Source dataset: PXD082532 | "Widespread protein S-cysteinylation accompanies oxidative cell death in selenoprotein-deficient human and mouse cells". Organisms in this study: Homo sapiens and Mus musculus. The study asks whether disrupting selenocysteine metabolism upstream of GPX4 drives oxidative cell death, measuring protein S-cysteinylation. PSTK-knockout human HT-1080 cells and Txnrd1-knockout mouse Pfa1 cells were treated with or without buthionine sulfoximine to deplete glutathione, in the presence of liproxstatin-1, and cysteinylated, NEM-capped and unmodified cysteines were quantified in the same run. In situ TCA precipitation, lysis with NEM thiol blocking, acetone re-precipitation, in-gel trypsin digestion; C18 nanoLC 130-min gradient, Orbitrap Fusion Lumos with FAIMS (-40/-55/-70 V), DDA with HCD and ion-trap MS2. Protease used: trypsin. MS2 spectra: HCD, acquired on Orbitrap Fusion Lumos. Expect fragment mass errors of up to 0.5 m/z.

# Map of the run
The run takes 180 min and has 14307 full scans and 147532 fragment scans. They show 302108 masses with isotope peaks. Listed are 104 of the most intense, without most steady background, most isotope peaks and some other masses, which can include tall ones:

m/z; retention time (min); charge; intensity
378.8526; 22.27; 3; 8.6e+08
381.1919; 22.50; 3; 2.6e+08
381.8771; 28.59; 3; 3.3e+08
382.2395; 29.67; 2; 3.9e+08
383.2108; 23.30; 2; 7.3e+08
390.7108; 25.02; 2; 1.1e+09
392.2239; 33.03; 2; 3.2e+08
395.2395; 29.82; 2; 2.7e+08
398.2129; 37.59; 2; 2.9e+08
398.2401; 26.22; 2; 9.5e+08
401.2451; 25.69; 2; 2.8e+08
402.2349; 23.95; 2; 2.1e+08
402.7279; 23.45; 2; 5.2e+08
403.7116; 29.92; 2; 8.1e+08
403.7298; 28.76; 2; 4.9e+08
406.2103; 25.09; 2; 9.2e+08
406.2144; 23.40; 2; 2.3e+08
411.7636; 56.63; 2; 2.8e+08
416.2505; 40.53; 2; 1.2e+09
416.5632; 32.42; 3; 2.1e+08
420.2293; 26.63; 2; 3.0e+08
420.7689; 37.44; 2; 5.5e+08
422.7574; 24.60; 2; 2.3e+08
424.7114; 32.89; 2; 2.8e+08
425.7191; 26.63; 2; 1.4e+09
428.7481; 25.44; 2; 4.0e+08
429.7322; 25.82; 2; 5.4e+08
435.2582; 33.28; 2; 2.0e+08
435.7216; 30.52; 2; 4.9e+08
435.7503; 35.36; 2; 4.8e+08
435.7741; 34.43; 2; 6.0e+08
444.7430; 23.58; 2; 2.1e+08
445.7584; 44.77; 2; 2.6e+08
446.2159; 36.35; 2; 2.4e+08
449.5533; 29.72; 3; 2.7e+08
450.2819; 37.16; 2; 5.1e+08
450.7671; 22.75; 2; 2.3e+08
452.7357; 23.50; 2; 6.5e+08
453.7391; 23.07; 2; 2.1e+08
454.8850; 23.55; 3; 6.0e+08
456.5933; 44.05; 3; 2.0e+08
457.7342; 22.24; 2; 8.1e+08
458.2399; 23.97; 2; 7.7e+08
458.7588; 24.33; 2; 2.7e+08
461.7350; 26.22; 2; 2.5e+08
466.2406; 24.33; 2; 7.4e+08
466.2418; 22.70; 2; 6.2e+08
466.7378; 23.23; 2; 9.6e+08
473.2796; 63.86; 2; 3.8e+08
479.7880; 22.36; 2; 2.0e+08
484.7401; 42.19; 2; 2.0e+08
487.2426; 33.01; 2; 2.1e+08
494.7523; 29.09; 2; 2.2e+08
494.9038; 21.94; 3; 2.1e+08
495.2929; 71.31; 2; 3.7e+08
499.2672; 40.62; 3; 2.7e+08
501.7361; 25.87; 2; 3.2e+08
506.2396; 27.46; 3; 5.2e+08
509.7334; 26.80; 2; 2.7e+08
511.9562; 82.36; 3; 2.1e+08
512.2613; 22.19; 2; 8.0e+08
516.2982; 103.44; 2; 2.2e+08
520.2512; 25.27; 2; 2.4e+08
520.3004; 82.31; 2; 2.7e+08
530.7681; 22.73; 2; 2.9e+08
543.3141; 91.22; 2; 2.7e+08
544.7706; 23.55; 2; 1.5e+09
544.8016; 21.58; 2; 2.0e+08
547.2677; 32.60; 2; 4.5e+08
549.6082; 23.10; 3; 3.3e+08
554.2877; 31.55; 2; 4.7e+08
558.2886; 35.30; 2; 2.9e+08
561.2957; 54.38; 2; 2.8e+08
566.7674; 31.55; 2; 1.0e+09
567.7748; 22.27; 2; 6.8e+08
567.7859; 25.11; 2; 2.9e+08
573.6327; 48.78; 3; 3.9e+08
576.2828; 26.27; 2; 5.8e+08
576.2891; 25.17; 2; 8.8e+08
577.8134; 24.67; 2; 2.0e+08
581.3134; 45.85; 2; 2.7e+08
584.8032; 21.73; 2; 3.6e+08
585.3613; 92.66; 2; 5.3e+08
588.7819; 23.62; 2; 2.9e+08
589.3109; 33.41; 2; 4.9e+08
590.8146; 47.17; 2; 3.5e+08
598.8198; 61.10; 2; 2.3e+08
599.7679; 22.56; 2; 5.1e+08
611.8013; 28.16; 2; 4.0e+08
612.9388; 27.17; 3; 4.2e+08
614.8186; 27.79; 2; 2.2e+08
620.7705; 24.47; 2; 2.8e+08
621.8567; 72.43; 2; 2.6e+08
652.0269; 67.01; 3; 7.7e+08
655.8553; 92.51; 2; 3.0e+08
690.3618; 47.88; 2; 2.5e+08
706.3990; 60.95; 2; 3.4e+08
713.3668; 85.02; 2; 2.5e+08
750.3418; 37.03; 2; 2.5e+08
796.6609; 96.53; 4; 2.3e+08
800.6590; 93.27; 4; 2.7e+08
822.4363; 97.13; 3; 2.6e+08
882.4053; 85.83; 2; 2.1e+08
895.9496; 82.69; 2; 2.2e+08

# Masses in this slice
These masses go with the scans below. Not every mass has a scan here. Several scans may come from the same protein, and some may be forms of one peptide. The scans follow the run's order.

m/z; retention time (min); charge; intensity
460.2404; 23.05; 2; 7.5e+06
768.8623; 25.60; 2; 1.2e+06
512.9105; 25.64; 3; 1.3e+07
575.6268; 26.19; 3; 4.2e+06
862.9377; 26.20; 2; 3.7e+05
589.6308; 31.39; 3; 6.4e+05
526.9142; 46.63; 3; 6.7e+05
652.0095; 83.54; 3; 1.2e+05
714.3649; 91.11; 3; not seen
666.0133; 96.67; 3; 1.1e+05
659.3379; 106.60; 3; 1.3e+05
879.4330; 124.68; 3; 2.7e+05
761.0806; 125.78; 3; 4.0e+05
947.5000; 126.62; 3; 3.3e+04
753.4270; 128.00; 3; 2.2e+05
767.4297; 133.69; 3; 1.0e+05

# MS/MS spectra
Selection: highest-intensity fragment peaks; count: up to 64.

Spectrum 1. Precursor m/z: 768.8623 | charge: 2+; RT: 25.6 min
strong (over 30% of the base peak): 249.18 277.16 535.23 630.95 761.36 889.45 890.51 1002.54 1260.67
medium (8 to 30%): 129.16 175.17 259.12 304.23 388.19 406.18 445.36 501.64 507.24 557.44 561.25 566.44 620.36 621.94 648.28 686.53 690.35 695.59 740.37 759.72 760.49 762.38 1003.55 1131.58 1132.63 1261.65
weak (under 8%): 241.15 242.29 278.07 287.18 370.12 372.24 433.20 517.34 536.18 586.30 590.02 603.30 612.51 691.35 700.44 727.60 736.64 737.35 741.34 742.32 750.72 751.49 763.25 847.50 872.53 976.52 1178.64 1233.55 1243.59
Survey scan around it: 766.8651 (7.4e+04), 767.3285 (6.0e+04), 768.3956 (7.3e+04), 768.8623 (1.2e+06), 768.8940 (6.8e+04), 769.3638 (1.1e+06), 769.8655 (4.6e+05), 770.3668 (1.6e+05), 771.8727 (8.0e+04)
Ion assignments:
175.17	y1 +R
304.23	y2 +E
433.20	y3 +E
561.25	y4 +Q
690.35	y5 +E
761.36	y6 +A
889.45	y7 +K
445.36	y7++
1002.54	y8 +I
1131.58	y9 +E
566.44	y9++
1260.67	y10 +E
630.95	y10++
695.59	y11++ +E
277.16	b2 +FE
406.18	b3 +E
535.23	b4 +E
648.28	b5 +I
847.50	b7 +KA
976.52	b8 +E
1233.55	b10 +QE
287.18	y2-NH3
372.24	y6-H2O++
872.53	y7-NH3
557.44	y9-H2O++
1243.59	y10-NH3
621.94	y10-H2O++
686.53	y11-H2O++
259.12	b2-H2O
388.19	b3-H2O
517.34	b4-H2O
249.18	a2
507.24	a4
620.36	a5
759.72	prec-H2O++
536.18	b4 13C
691.35	y5 13C
762.38	y6 13C
890.51	y7 13C
1003.55	y8 13C
1132.63	y9 13C
1261.65	y10 13C
Leading candidate: FEEEIKAEQEER, probability 99%
Protein: EF-hand domain-containing protein D2 (EFHD2, Q96C19, Homo sapiens)

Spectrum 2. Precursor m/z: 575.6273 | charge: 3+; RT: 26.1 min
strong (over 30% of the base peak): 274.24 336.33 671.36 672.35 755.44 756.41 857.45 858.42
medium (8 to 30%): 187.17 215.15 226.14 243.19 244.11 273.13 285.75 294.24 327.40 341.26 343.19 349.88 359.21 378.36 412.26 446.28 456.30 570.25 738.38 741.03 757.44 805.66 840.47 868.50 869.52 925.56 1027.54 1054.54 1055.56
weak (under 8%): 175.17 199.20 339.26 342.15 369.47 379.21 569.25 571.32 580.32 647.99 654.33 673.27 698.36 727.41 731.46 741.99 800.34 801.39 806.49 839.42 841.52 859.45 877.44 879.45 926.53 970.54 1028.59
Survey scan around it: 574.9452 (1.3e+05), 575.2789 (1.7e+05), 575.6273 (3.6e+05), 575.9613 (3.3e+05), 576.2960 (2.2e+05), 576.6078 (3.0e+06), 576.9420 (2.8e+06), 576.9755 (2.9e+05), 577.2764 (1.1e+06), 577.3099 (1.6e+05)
Ion assignments:
175.17	y1 +R
359.21	y3 +PS
446.28	y4 +S
671.36	y6 +PQ
336.33	y6++
800.34	y7 +E
857.45	y8 +G
970.54	y9 +I
1027.54	y10 +G
343.19	b3 +RAD
456.30	b4 +L
570.25	b5 +N
285.75	b5++
698.36	b6 +Q
349.88	b6++
755.44	b7 +G
378.36	b7++
868.50	b8 +I
925.56	b9 +G
1054.54	b10 +E
341.26	y3-H2O
654.33	y6-NH3
839.42	y8-H2O
738.38	b7-NH3
727.41	a7
840.47	y8-NH3 or a8
571.32	b5 13C
672.35	y6 13C
756.41	b7 13C
801.39	y7 13C
858.42	y8 13C
869.52	b8 13C
926.53	b9 13C
1028.59	y10 13C
1055.56	b10 13C
Leading candidate: RADLNQGIGEPQSPSR, probability 99%
Protein: EF-hand domain-containing protein D2 (EFHD2, Q96C19, Homo sapiens)

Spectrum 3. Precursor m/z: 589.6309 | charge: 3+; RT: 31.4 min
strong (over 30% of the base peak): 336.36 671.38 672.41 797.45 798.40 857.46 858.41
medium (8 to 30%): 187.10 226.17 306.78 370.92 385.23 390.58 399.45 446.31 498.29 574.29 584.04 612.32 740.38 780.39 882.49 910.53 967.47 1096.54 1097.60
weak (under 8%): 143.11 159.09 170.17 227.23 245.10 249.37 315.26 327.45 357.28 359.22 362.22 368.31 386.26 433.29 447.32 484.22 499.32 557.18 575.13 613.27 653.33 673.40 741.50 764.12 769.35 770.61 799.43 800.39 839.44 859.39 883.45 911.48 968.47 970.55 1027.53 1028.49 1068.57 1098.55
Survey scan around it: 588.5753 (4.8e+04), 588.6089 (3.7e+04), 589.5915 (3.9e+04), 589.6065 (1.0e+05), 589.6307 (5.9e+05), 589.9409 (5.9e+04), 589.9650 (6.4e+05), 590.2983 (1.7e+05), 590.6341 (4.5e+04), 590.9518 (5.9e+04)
Relative to scan 2, this peptide measures about 42.01 Da heavier. The peaks in common include scan 2's y3, y4, y6, y6++, y7, y8, y9 and y10. Moved by the same mass, divided by the ion's charge: that scan's b3 to 385.23, b4 to 498.29, b5 to 612.32, b5++ to 306.78, b6 to 740.38.
Ion assignments:
359.22	y3 +PSR
446.31	y4 +S
574.29	y5 +Q
671.38	y6 +P
336.36	y6++
800.39	y7 +E
857.46	y8 +G
970.55	y9 +I
1027.53	y10 +G
385.23	b3 +(ac)-RAD
498.29	b4 +L
612.32	b5 +N
306.78	b5++
740.38	b6 +Q
370.92	b6++
797.45	b7 +G
399.45	b7++
910.53	b8 +I
967.47	b9 +G
484.22	b9++
1096.54	b10 +E
653.33	y6-H2O
839.44	y8-H2O
780.39	b7-NH3
357.28	a3
882.49	a8
584.04	prec-H2O+++
386.26	b3 13C
447.32	y4 13C
672.41	y6 13C
798.40	b7 13C
858.41	y8 13C
911.48	b8 13C
968.47	b9 13C
1028.49	y10 13C
1097.60	b10 13C
Leading candidate: (ac)-RADLNQGIGEPQSPSR, probability 70%; or none of these, probability 30%
Protein: EF-hand domain-containing protein D2 (EFHD2, Q96C19, Homo sapiens), if the peptide is right

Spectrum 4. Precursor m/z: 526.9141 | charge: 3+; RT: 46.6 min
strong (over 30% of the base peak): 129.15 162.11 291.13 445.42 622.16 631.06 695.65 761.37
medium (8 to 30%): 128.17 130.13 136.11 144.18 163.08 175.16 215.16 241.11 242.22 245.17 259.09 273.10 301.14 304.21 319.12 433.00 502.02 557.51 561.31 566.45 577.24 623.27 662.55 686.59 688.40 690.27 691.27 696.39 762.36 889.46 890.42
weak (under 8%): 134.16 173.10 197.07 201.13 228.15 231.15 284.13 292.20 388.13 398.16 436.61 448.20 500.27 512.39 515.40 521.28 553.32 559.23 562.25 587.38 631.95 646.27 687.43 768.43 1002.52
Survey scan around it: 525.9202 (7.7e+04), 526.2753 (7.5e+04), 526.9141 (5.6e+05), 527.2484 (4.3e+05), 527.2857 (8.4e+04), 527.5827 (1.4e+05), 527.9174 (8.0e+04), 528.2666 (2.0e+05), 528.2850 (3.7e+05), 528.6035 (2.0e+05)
Relative to scan 1, the neutral mass is about 42.01 Da heavier. Shared peaks include that scan's y1, y2, y4, y6, y8, y9++, y10++ and y11++. Shifted by that mass: that scan's b2 to 319.12, b3 to 448.20, b4 to 577.24.
Ion assignments:
175.16	y1 +R
304.21	y2 +E
561.31	y4 +QE
761.37	y6 +AE
1002.52	y8 +IK
502.02	y8++
566.45	y9++ +E
631.06	y10++ +E
695.65	y11++ +E
319.12	b2 +(ac)-FE
448.20	b3 +E
577.24	b4 +E
557.51	y9-H2O++
686.59	y11-H2O++
301.14	b2-H2O
559.23	b4-H2O
162.11	a1
291.13	a2
445.42	y7++ or b7++
690.27	b5 or y5
889.46	y7 or b7
762.36	y6 13C
Leading candidate: (ac)-FEEEIKAEQEER, probability 75%; or none of these, probability 25%
Protein: EF-hand domain-containing protein D2 (EFHD2, Q96C19, Homo sapiens), if the peptide is right

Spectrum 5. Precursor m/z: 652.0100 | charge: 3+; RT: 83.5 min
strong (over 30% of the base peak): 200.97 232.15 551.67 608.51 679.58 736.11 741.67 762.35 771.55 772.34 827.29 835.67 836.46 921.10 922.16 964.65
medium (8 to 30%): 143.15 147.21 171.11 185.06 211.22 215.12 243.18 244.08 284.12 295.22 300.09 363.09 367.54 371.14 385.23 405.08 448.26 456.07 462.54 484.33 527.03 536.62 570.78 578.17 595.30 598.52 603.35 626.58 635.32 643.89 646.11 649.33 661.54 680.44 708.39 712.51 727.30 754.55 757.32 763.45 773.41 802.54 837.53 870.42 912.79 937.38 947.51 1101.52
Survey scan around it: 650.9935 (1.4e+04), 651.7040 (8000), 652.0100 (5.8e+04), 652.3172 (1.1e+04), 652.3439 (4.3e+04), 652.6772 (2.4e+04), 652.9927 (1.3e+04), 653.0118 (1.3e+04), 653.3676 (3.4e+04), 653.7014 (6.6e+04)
Ion assignments:
232.15	y2 +GR
448.26	y4 +TD
595.30	y5 +F
708.39	y6 +L
836.46	y7 +Q
964.65	y8 +Q
1101.52	y9 +H
551.67	y9++
608.51	y10++ +N
643.89	y11++ +A
679.58	y12++ +A
736.11	y13++ +L
771.55	y14++ +A
835.67	y15++ +E
921.10	y17++ +GL
171.11	b2 +LG
284.12	b3 +L
484.33	b5 +EA
215.12	y2-NH3
947.51	y8-NH3
143.15	a2
385.23	a4
646.11	prec-H2O+++
837.53	y7 13C
Leading candidate: LGLEALAANHQQLFTDGR, probability 99%
Protein: Tyrosine--tRNA ligase, mitochondrial (YARS2, Q9Y2Z4, Homo sapiens)

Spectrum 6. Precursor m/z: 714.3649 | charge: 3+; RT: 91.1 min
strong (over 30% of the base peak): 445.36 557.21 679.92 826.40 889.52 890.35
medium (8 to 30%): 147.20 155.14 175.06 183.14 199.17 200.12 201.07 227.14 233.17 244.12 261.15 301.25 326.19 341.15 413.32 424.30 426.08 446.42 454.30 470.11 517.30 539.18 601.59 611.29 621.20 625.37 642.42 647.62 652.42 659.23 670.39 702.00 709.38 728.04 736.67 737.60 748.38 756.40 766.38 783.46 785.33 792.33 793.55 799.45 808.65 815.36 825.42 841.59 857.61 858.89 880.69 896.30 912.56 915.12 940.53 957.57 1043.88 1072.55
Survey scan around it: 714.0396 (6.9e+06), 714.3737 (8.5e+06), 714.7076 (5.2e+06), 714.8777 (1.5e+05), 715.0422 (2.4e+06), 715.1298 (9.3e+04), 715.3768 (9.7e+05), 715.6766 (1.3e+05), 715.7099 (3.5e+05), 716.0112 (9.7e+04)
Ion assignments: -
Leading candidate: none found

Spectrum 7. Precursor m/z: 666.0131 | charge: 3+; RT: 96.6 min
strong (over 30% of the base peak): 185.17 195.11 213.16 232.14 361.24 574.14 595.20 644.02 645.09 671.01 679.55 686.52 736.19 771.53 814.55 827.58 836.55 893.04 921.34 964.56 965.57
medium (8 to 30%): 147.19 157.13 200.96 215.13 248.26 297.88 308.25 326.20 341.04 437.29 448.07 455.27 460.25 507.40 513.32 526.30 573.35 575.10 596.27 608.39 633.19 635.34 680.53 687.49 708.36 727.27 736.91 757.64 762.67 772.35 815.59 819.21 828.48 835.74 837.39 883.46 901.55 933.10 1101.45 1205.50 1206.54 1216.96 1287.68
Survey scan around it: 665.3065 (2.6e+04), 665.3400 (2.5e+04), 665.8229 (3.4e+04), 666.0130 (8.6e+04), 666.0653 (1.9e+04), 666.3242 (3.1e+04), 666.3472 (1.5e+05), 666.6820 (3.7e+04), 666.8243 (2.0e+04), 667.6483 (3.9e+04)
Against scan 5, this peptide measures about 42.01 Da heavier. Shared peaks include that scan's y8, y9, y10++, y11++, y12++, y13++, y14++ and y17++. Moved by the same mass: that scan's b2 to 213.16, b3 to 326.20, b5 to 526.30.
Ion assignments:
232.14	y2 +GR
595.20	y5 +FTD
708.36	y6 +L
964.56	y8 +QQ
1101.45	y9 +H
608.39	y10++ +N
644.02	y11++ +A
679.55	y12++ +A
736.19	y13++ +L
771.53	y14++ +A
921.34	y17++ +GLE
213.16	b2 +(ac)-LG
326.20	b3 +L
455.27	b4 +E
526.30	b5 +A
645.09	b12++
157.13	y1-H2O
215.13	y2-NH3
195.11	b2-H2O
308.25	b3-H2O
437.29	b4-H2O
185.17	a2
596.27	y5 13C
Leading candidate: (ac)-LGLEALAANHQQLFTDGR, probability 75%; or none of these, probability 25%
Protein: Tyrosine--tRNA ligase, mitochondrial (YARS2, Q9Y2Z4, Homo sapiens), if the peptide is right

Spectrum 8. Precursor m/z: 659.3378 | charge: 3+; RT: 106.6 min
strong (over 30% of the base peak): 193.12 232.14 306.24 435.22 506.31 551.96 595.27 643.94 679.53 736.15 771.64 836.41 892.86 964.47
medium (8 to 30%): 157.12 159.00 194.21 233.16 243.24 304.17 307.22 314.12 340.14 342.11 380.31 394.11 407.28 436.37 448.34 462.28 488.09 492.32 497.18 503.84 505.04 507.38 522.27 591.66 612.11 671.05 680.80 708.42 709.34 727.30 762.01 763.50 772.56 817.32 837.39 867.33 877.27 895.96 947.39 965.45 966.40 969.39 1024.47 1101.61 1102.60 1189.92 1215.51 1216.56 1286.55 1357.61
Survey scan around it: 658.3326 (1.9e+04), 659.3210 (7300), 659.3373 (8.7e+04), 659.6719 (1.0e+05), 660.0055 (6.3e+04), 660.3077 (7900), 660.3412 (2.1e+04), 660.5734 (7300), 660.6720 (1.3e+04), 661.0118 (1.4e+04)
Ion assignments: -
Leading candidate: none found

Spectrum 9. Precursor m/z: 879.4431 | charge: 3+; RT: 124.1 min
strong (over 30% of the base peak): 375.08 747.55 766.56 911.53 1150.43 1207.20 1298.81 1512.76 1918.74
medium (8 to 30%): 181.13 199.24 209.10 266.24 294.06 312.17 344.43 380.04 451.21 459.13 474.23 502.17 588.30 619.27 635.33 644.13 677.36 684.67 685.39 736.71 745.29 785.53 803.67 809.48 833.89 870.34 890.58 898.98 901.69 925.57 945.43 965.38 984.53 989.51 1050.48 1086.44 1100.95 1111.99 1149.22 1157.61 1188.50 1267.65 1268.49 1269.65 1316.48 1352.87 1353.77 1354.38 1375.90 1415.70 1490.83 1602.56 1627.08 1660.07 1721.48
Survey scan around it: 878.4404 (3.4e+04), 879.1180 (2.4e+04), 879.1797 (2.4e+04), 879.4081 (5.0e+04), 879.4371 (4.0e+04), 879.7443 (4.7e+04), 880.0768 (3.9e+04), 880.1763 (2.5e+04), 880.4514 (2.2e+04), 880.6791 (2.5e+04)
Ion assignments:
375.08	y2 +C(nem)K
474.23	y3 +V
785.53	y6 +TPL
1352.87	y11
745.29	y12++ +H
984.53	y16++
1050.48	y17++ +M
1100.95	y18++ +T
1149.22	y19++ +P
766.56	y19+++
747.55	b13++
870.34	b15++ +DE
209.10	b2-H2O
199.24	a2
312.17	a3
Leading candidate: EPLPTMFSMLHPLDEITPLVC(nem)K, probability 99%
Protein: Anaphase-promoting complex subunit 1 (ANAPC1, Q9H1A4, Homo sapiens)

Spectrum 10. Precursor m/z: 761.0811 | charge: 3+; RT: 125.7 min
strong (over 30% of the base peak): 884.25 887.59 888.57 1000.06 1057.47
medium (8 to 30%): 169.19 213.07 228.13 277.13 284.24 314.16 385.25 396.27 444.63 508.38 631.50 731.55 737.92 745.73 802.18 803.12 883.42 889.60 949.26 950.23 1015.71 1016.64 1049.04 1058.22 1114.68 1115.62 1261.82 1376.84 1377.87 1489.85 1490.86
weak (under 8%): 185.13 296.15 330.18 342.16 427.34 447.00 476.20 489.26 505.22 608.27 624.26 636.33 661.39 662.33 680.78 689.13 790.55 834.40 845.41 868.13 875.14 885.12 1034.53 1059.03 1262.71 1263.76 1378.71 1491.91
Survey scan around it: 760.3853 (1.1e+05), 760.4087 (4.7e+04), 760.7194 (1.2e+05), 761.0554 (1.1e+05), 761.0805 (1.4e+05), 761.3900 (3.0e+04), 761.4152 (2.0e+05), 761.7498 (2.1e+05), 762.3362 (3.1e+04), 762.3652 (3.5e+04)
Ion assignments:
790.55	y6
887.59	y7 +P
1015.71	y8 +K
508.38	y8++
1114.68	y9 +V
1261.82	y10 +F
631.50	y10++
1376.84	y11 +D
1489.85	y12 +L
745.73	y12++
883.42	y14++ +YL
949.26	y15++ +M
1000.06	y16++ +T
1057.47	y17++ +D
169.19	b2 +AP
284.24	b3 +D
385.25	b4 +T
662.33	b6-NH3
802.18	y13++ or b14-H2O++
888.57	y7 13C
1016.64	y8 13C
1262.71	y10 13C
1490.86	y12 13C
Leading candidate: APDTMYLLDFVKPEFLLLR, probability 99%
Protein: Anaphase-promoting complex subunit 1 (ANAPC1, Q9H1A4, Homo sapiens)

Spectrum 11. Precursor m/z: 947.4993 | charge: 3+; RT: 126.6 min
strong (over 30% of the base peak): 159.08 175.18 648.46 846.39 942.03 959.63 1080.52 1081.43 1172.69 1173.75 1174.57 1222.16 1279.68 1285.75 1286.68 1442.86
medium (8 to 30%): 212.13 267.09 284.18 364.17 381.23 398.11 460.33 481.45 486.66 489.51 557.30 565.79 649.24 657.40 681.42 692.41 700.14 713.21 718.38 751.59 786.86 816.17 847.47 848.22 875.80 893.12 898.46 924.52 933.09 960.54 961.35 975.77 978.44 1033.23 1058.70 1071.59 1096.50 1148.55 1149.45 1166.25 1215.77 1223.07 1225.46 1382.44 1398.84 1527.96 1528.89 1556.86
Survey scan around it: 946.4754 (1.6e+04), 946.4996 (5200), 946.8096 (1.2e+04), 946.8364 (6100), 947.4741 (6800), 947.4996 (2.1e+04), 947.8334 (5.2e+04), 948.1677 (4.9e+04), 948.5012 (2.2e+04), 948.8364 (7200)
Ion assignments:
175.18	y1 +R
460.33	y4 +ALT
718.38	y6 +EE
846.39	y7 +K
959.63	y8 +I
1058.70	y9 +V
1172.69	y10 +N
1285.75	y11 +I
1398.84	y12 +L
700.14	y12++
1527.96	y13 +E
975.77	y17++
1080.52	y19++ +PI
1222.16	y22++ +PDA
284.18	b2 +WP
398.11	b3 +N
681.42	b6 +PDA
978.44	b9 +PIS
657.40	b12++ +STF
1071.59	y19-H2O++
381.23	b3-NH3
1148.55	b11-H2O
648.46	b12-H2O++
159.08	immonium W
847.47	y7 13C
1286.68	y11 13C
1528.89	y13 13C
Leading candidate: WPNPDAPISSTFELINVIKEEALTR, probability 99%
Protein: Receptor-type tyrosine-protein phosphatase gamma (PTPRG, P23470, Homo sapiens)

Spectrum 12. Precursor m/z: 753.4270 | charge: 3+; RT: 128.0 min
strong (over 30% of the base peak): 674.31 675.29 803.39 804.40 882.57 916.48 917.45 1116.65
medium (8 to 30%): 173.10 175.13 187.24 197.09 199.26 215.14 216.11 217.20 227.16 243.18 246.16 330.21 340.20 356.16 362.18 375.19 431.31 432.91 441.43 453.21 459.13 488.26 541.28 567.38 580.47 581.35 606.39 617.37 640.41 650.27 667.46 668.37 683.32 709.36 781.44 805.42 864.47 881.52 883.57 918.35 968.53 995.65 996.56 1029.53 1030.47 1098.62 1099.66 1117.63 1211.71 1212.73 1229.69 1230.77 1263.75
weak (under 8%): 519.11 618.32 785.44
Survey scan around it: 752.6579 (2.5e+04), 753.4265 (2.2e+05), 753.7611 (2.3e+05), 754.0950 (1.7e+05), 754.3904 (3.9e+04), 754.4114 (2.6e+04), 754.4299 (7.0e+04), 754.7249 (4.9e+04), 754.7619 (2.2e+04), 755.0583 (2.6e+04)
Ion assignments:
175.13	y1 +R
246.16	y2 +A
375.19	y3 +E
488.26	y4 +L
617.37	y5 +E
674.31	y6 +G
803.39	y7 +E
916.48	y8 +L
1029.53	y9 +I
1116.65	y10 +S
1263.75	y11 +F
781.44	b7
882.57	b8 +T
995.65	b9 +L
1229.69	b11 +FS
785.44	y7-H2O
1098.62	y10-H2O
864.47	b8-H2O
1211.71	b11-H2O
606.39	b11-H2O++
173.10	a2
640.41	a6
618.32	y5 13C
675.29	y6 13C
804.40	y7 13C
883.57	b8 13C
917.45	y8 13C
996.56	b9 13C
1030.47	y9 13C
1117.63	y10 13C
1212.73	b11-H2O 13C
1230.77	b11 13C
Leading candidate: LSKPELLTLFSILEGELEAR, probability 99%
Protein: CTTNBP2 N-terminal-like protein (CTTNBP2NL, Q9P2B4, Homo sapiens)

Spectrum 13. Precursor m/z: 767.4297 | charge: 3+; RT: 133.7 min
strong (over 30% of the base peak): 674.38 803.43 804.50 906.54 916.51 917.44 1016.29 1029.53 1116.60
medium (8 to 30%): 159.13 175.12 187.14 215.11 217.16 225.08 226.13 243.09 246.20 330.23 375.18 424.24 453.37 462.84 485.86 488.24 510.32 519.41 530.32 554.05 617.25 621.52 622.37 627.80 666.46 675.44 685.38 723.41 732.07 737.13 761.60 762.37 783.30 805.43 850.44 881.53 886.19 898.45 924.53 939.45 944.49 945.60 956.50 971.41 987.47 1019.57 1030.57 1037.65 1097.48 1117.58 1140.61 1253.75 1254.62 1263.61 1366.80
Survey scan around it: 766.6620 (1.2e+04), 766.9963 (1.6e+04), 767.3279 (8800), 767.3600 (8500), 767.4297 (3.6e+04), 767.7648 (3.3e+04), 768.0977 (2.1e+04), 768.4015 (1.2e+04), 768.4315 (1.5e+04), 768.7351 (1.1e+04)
Ion assignments:
175.12	y1 +R
246.20	y2 +A
375.18	y3 +E
488.24	y4 +L
617.25	y5 +E
674.38	y6 +G
803.43	y7 +E
916.51	y8 +L
1029.53	y9 +I
1116.60	y10 +S
1263.61	y11 +F
243.09	b2 +(ac)-LS
924.53	b8
462.84	b8++
1037.65	b9 +L
519.41	b9++
225.08	b2-H2O
906.54	b8-H2O
1253.75	b11-H2O
1366.80	b12-H2O
215.11	a2
761.60	prec-H2O+++
675.44	y6 13C
804.50	y7 13C
917.44	y8 13C
1030.57	y9 13C
1117.58	y10 13C
1254.62	b11-H2O 13C
Leading candidate: (ac)-LSKPELLTLFSILEGELEAR, probability 35%; or none of these, probability 65%
Protein: CTTNBP2 N-terminal-like protein (CTTNBP2NL, Q9P2B4, Homo sapiens), if the peptide is right

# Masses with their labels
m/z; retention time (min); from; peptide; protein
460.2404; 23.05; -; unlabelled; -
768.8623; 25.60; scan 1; FEEEIKAEQEER; EFHD2
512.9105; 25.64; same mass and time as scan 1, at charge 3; FEEEIKAEQEER; EFHD2
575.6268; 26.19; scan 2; RADLNQGIGEPQSPSR; EFHD2
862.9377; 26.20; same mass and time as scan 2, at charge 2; RADLNQGIGEPQSPSR; EFHD2
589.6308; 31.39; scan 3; (ac)-RADLNQGIGEPQSPSR (uncertain); EFHD2, if the peptide is right
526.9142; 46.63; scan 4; (ac)-FEEEIKAEQEER (uncertain); EFHD2, if the peptide is right
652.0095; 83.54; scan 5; LGLEALAANHQQLFTDGR; YARS2
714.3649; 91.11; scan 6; unlabelled; -
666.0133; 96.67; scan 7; (ac)-LGLEALAANHQQLFTDGR (uncertain); YARS2, if the peptide is right
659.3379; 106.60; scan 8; unlabelled; -
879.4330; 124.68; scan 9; EPLPTMFSMLHPLDEITPLVC(nem)K; ANAPC1
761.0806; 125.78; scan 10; APDTMYLLDFVKPEFLLLR; ANAPC1
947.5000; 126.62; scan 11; WPNPDAPISSTFELINVIKEEALTR; PTPRG
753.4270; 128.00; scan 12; LSKPELLTLFSILEGELEAR; CTTNBP2NL
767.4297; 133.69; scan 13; (ac)-LSKPELLTLFSILEGELEAR (only a guess); CTTNBP2NL, if the peptide is right

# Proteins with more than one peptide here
- Scans 1 and 2: 2 peptides of EF-hand domain-containing protein D2 (EFHD2, Q96C19, Homo sapiens). These scans cover residues 62-77 and 207-218 of its 240 residues. Scans 3 and 4 may belong here too.
- Scans 9 and 10: 2 peptides of Anaphase-promoting complex subunit 1 (ANAPC1, Q9H1A4, Homo sapiens). These scans cover residues 205-226 and 1389-1407 of its 1944 residues.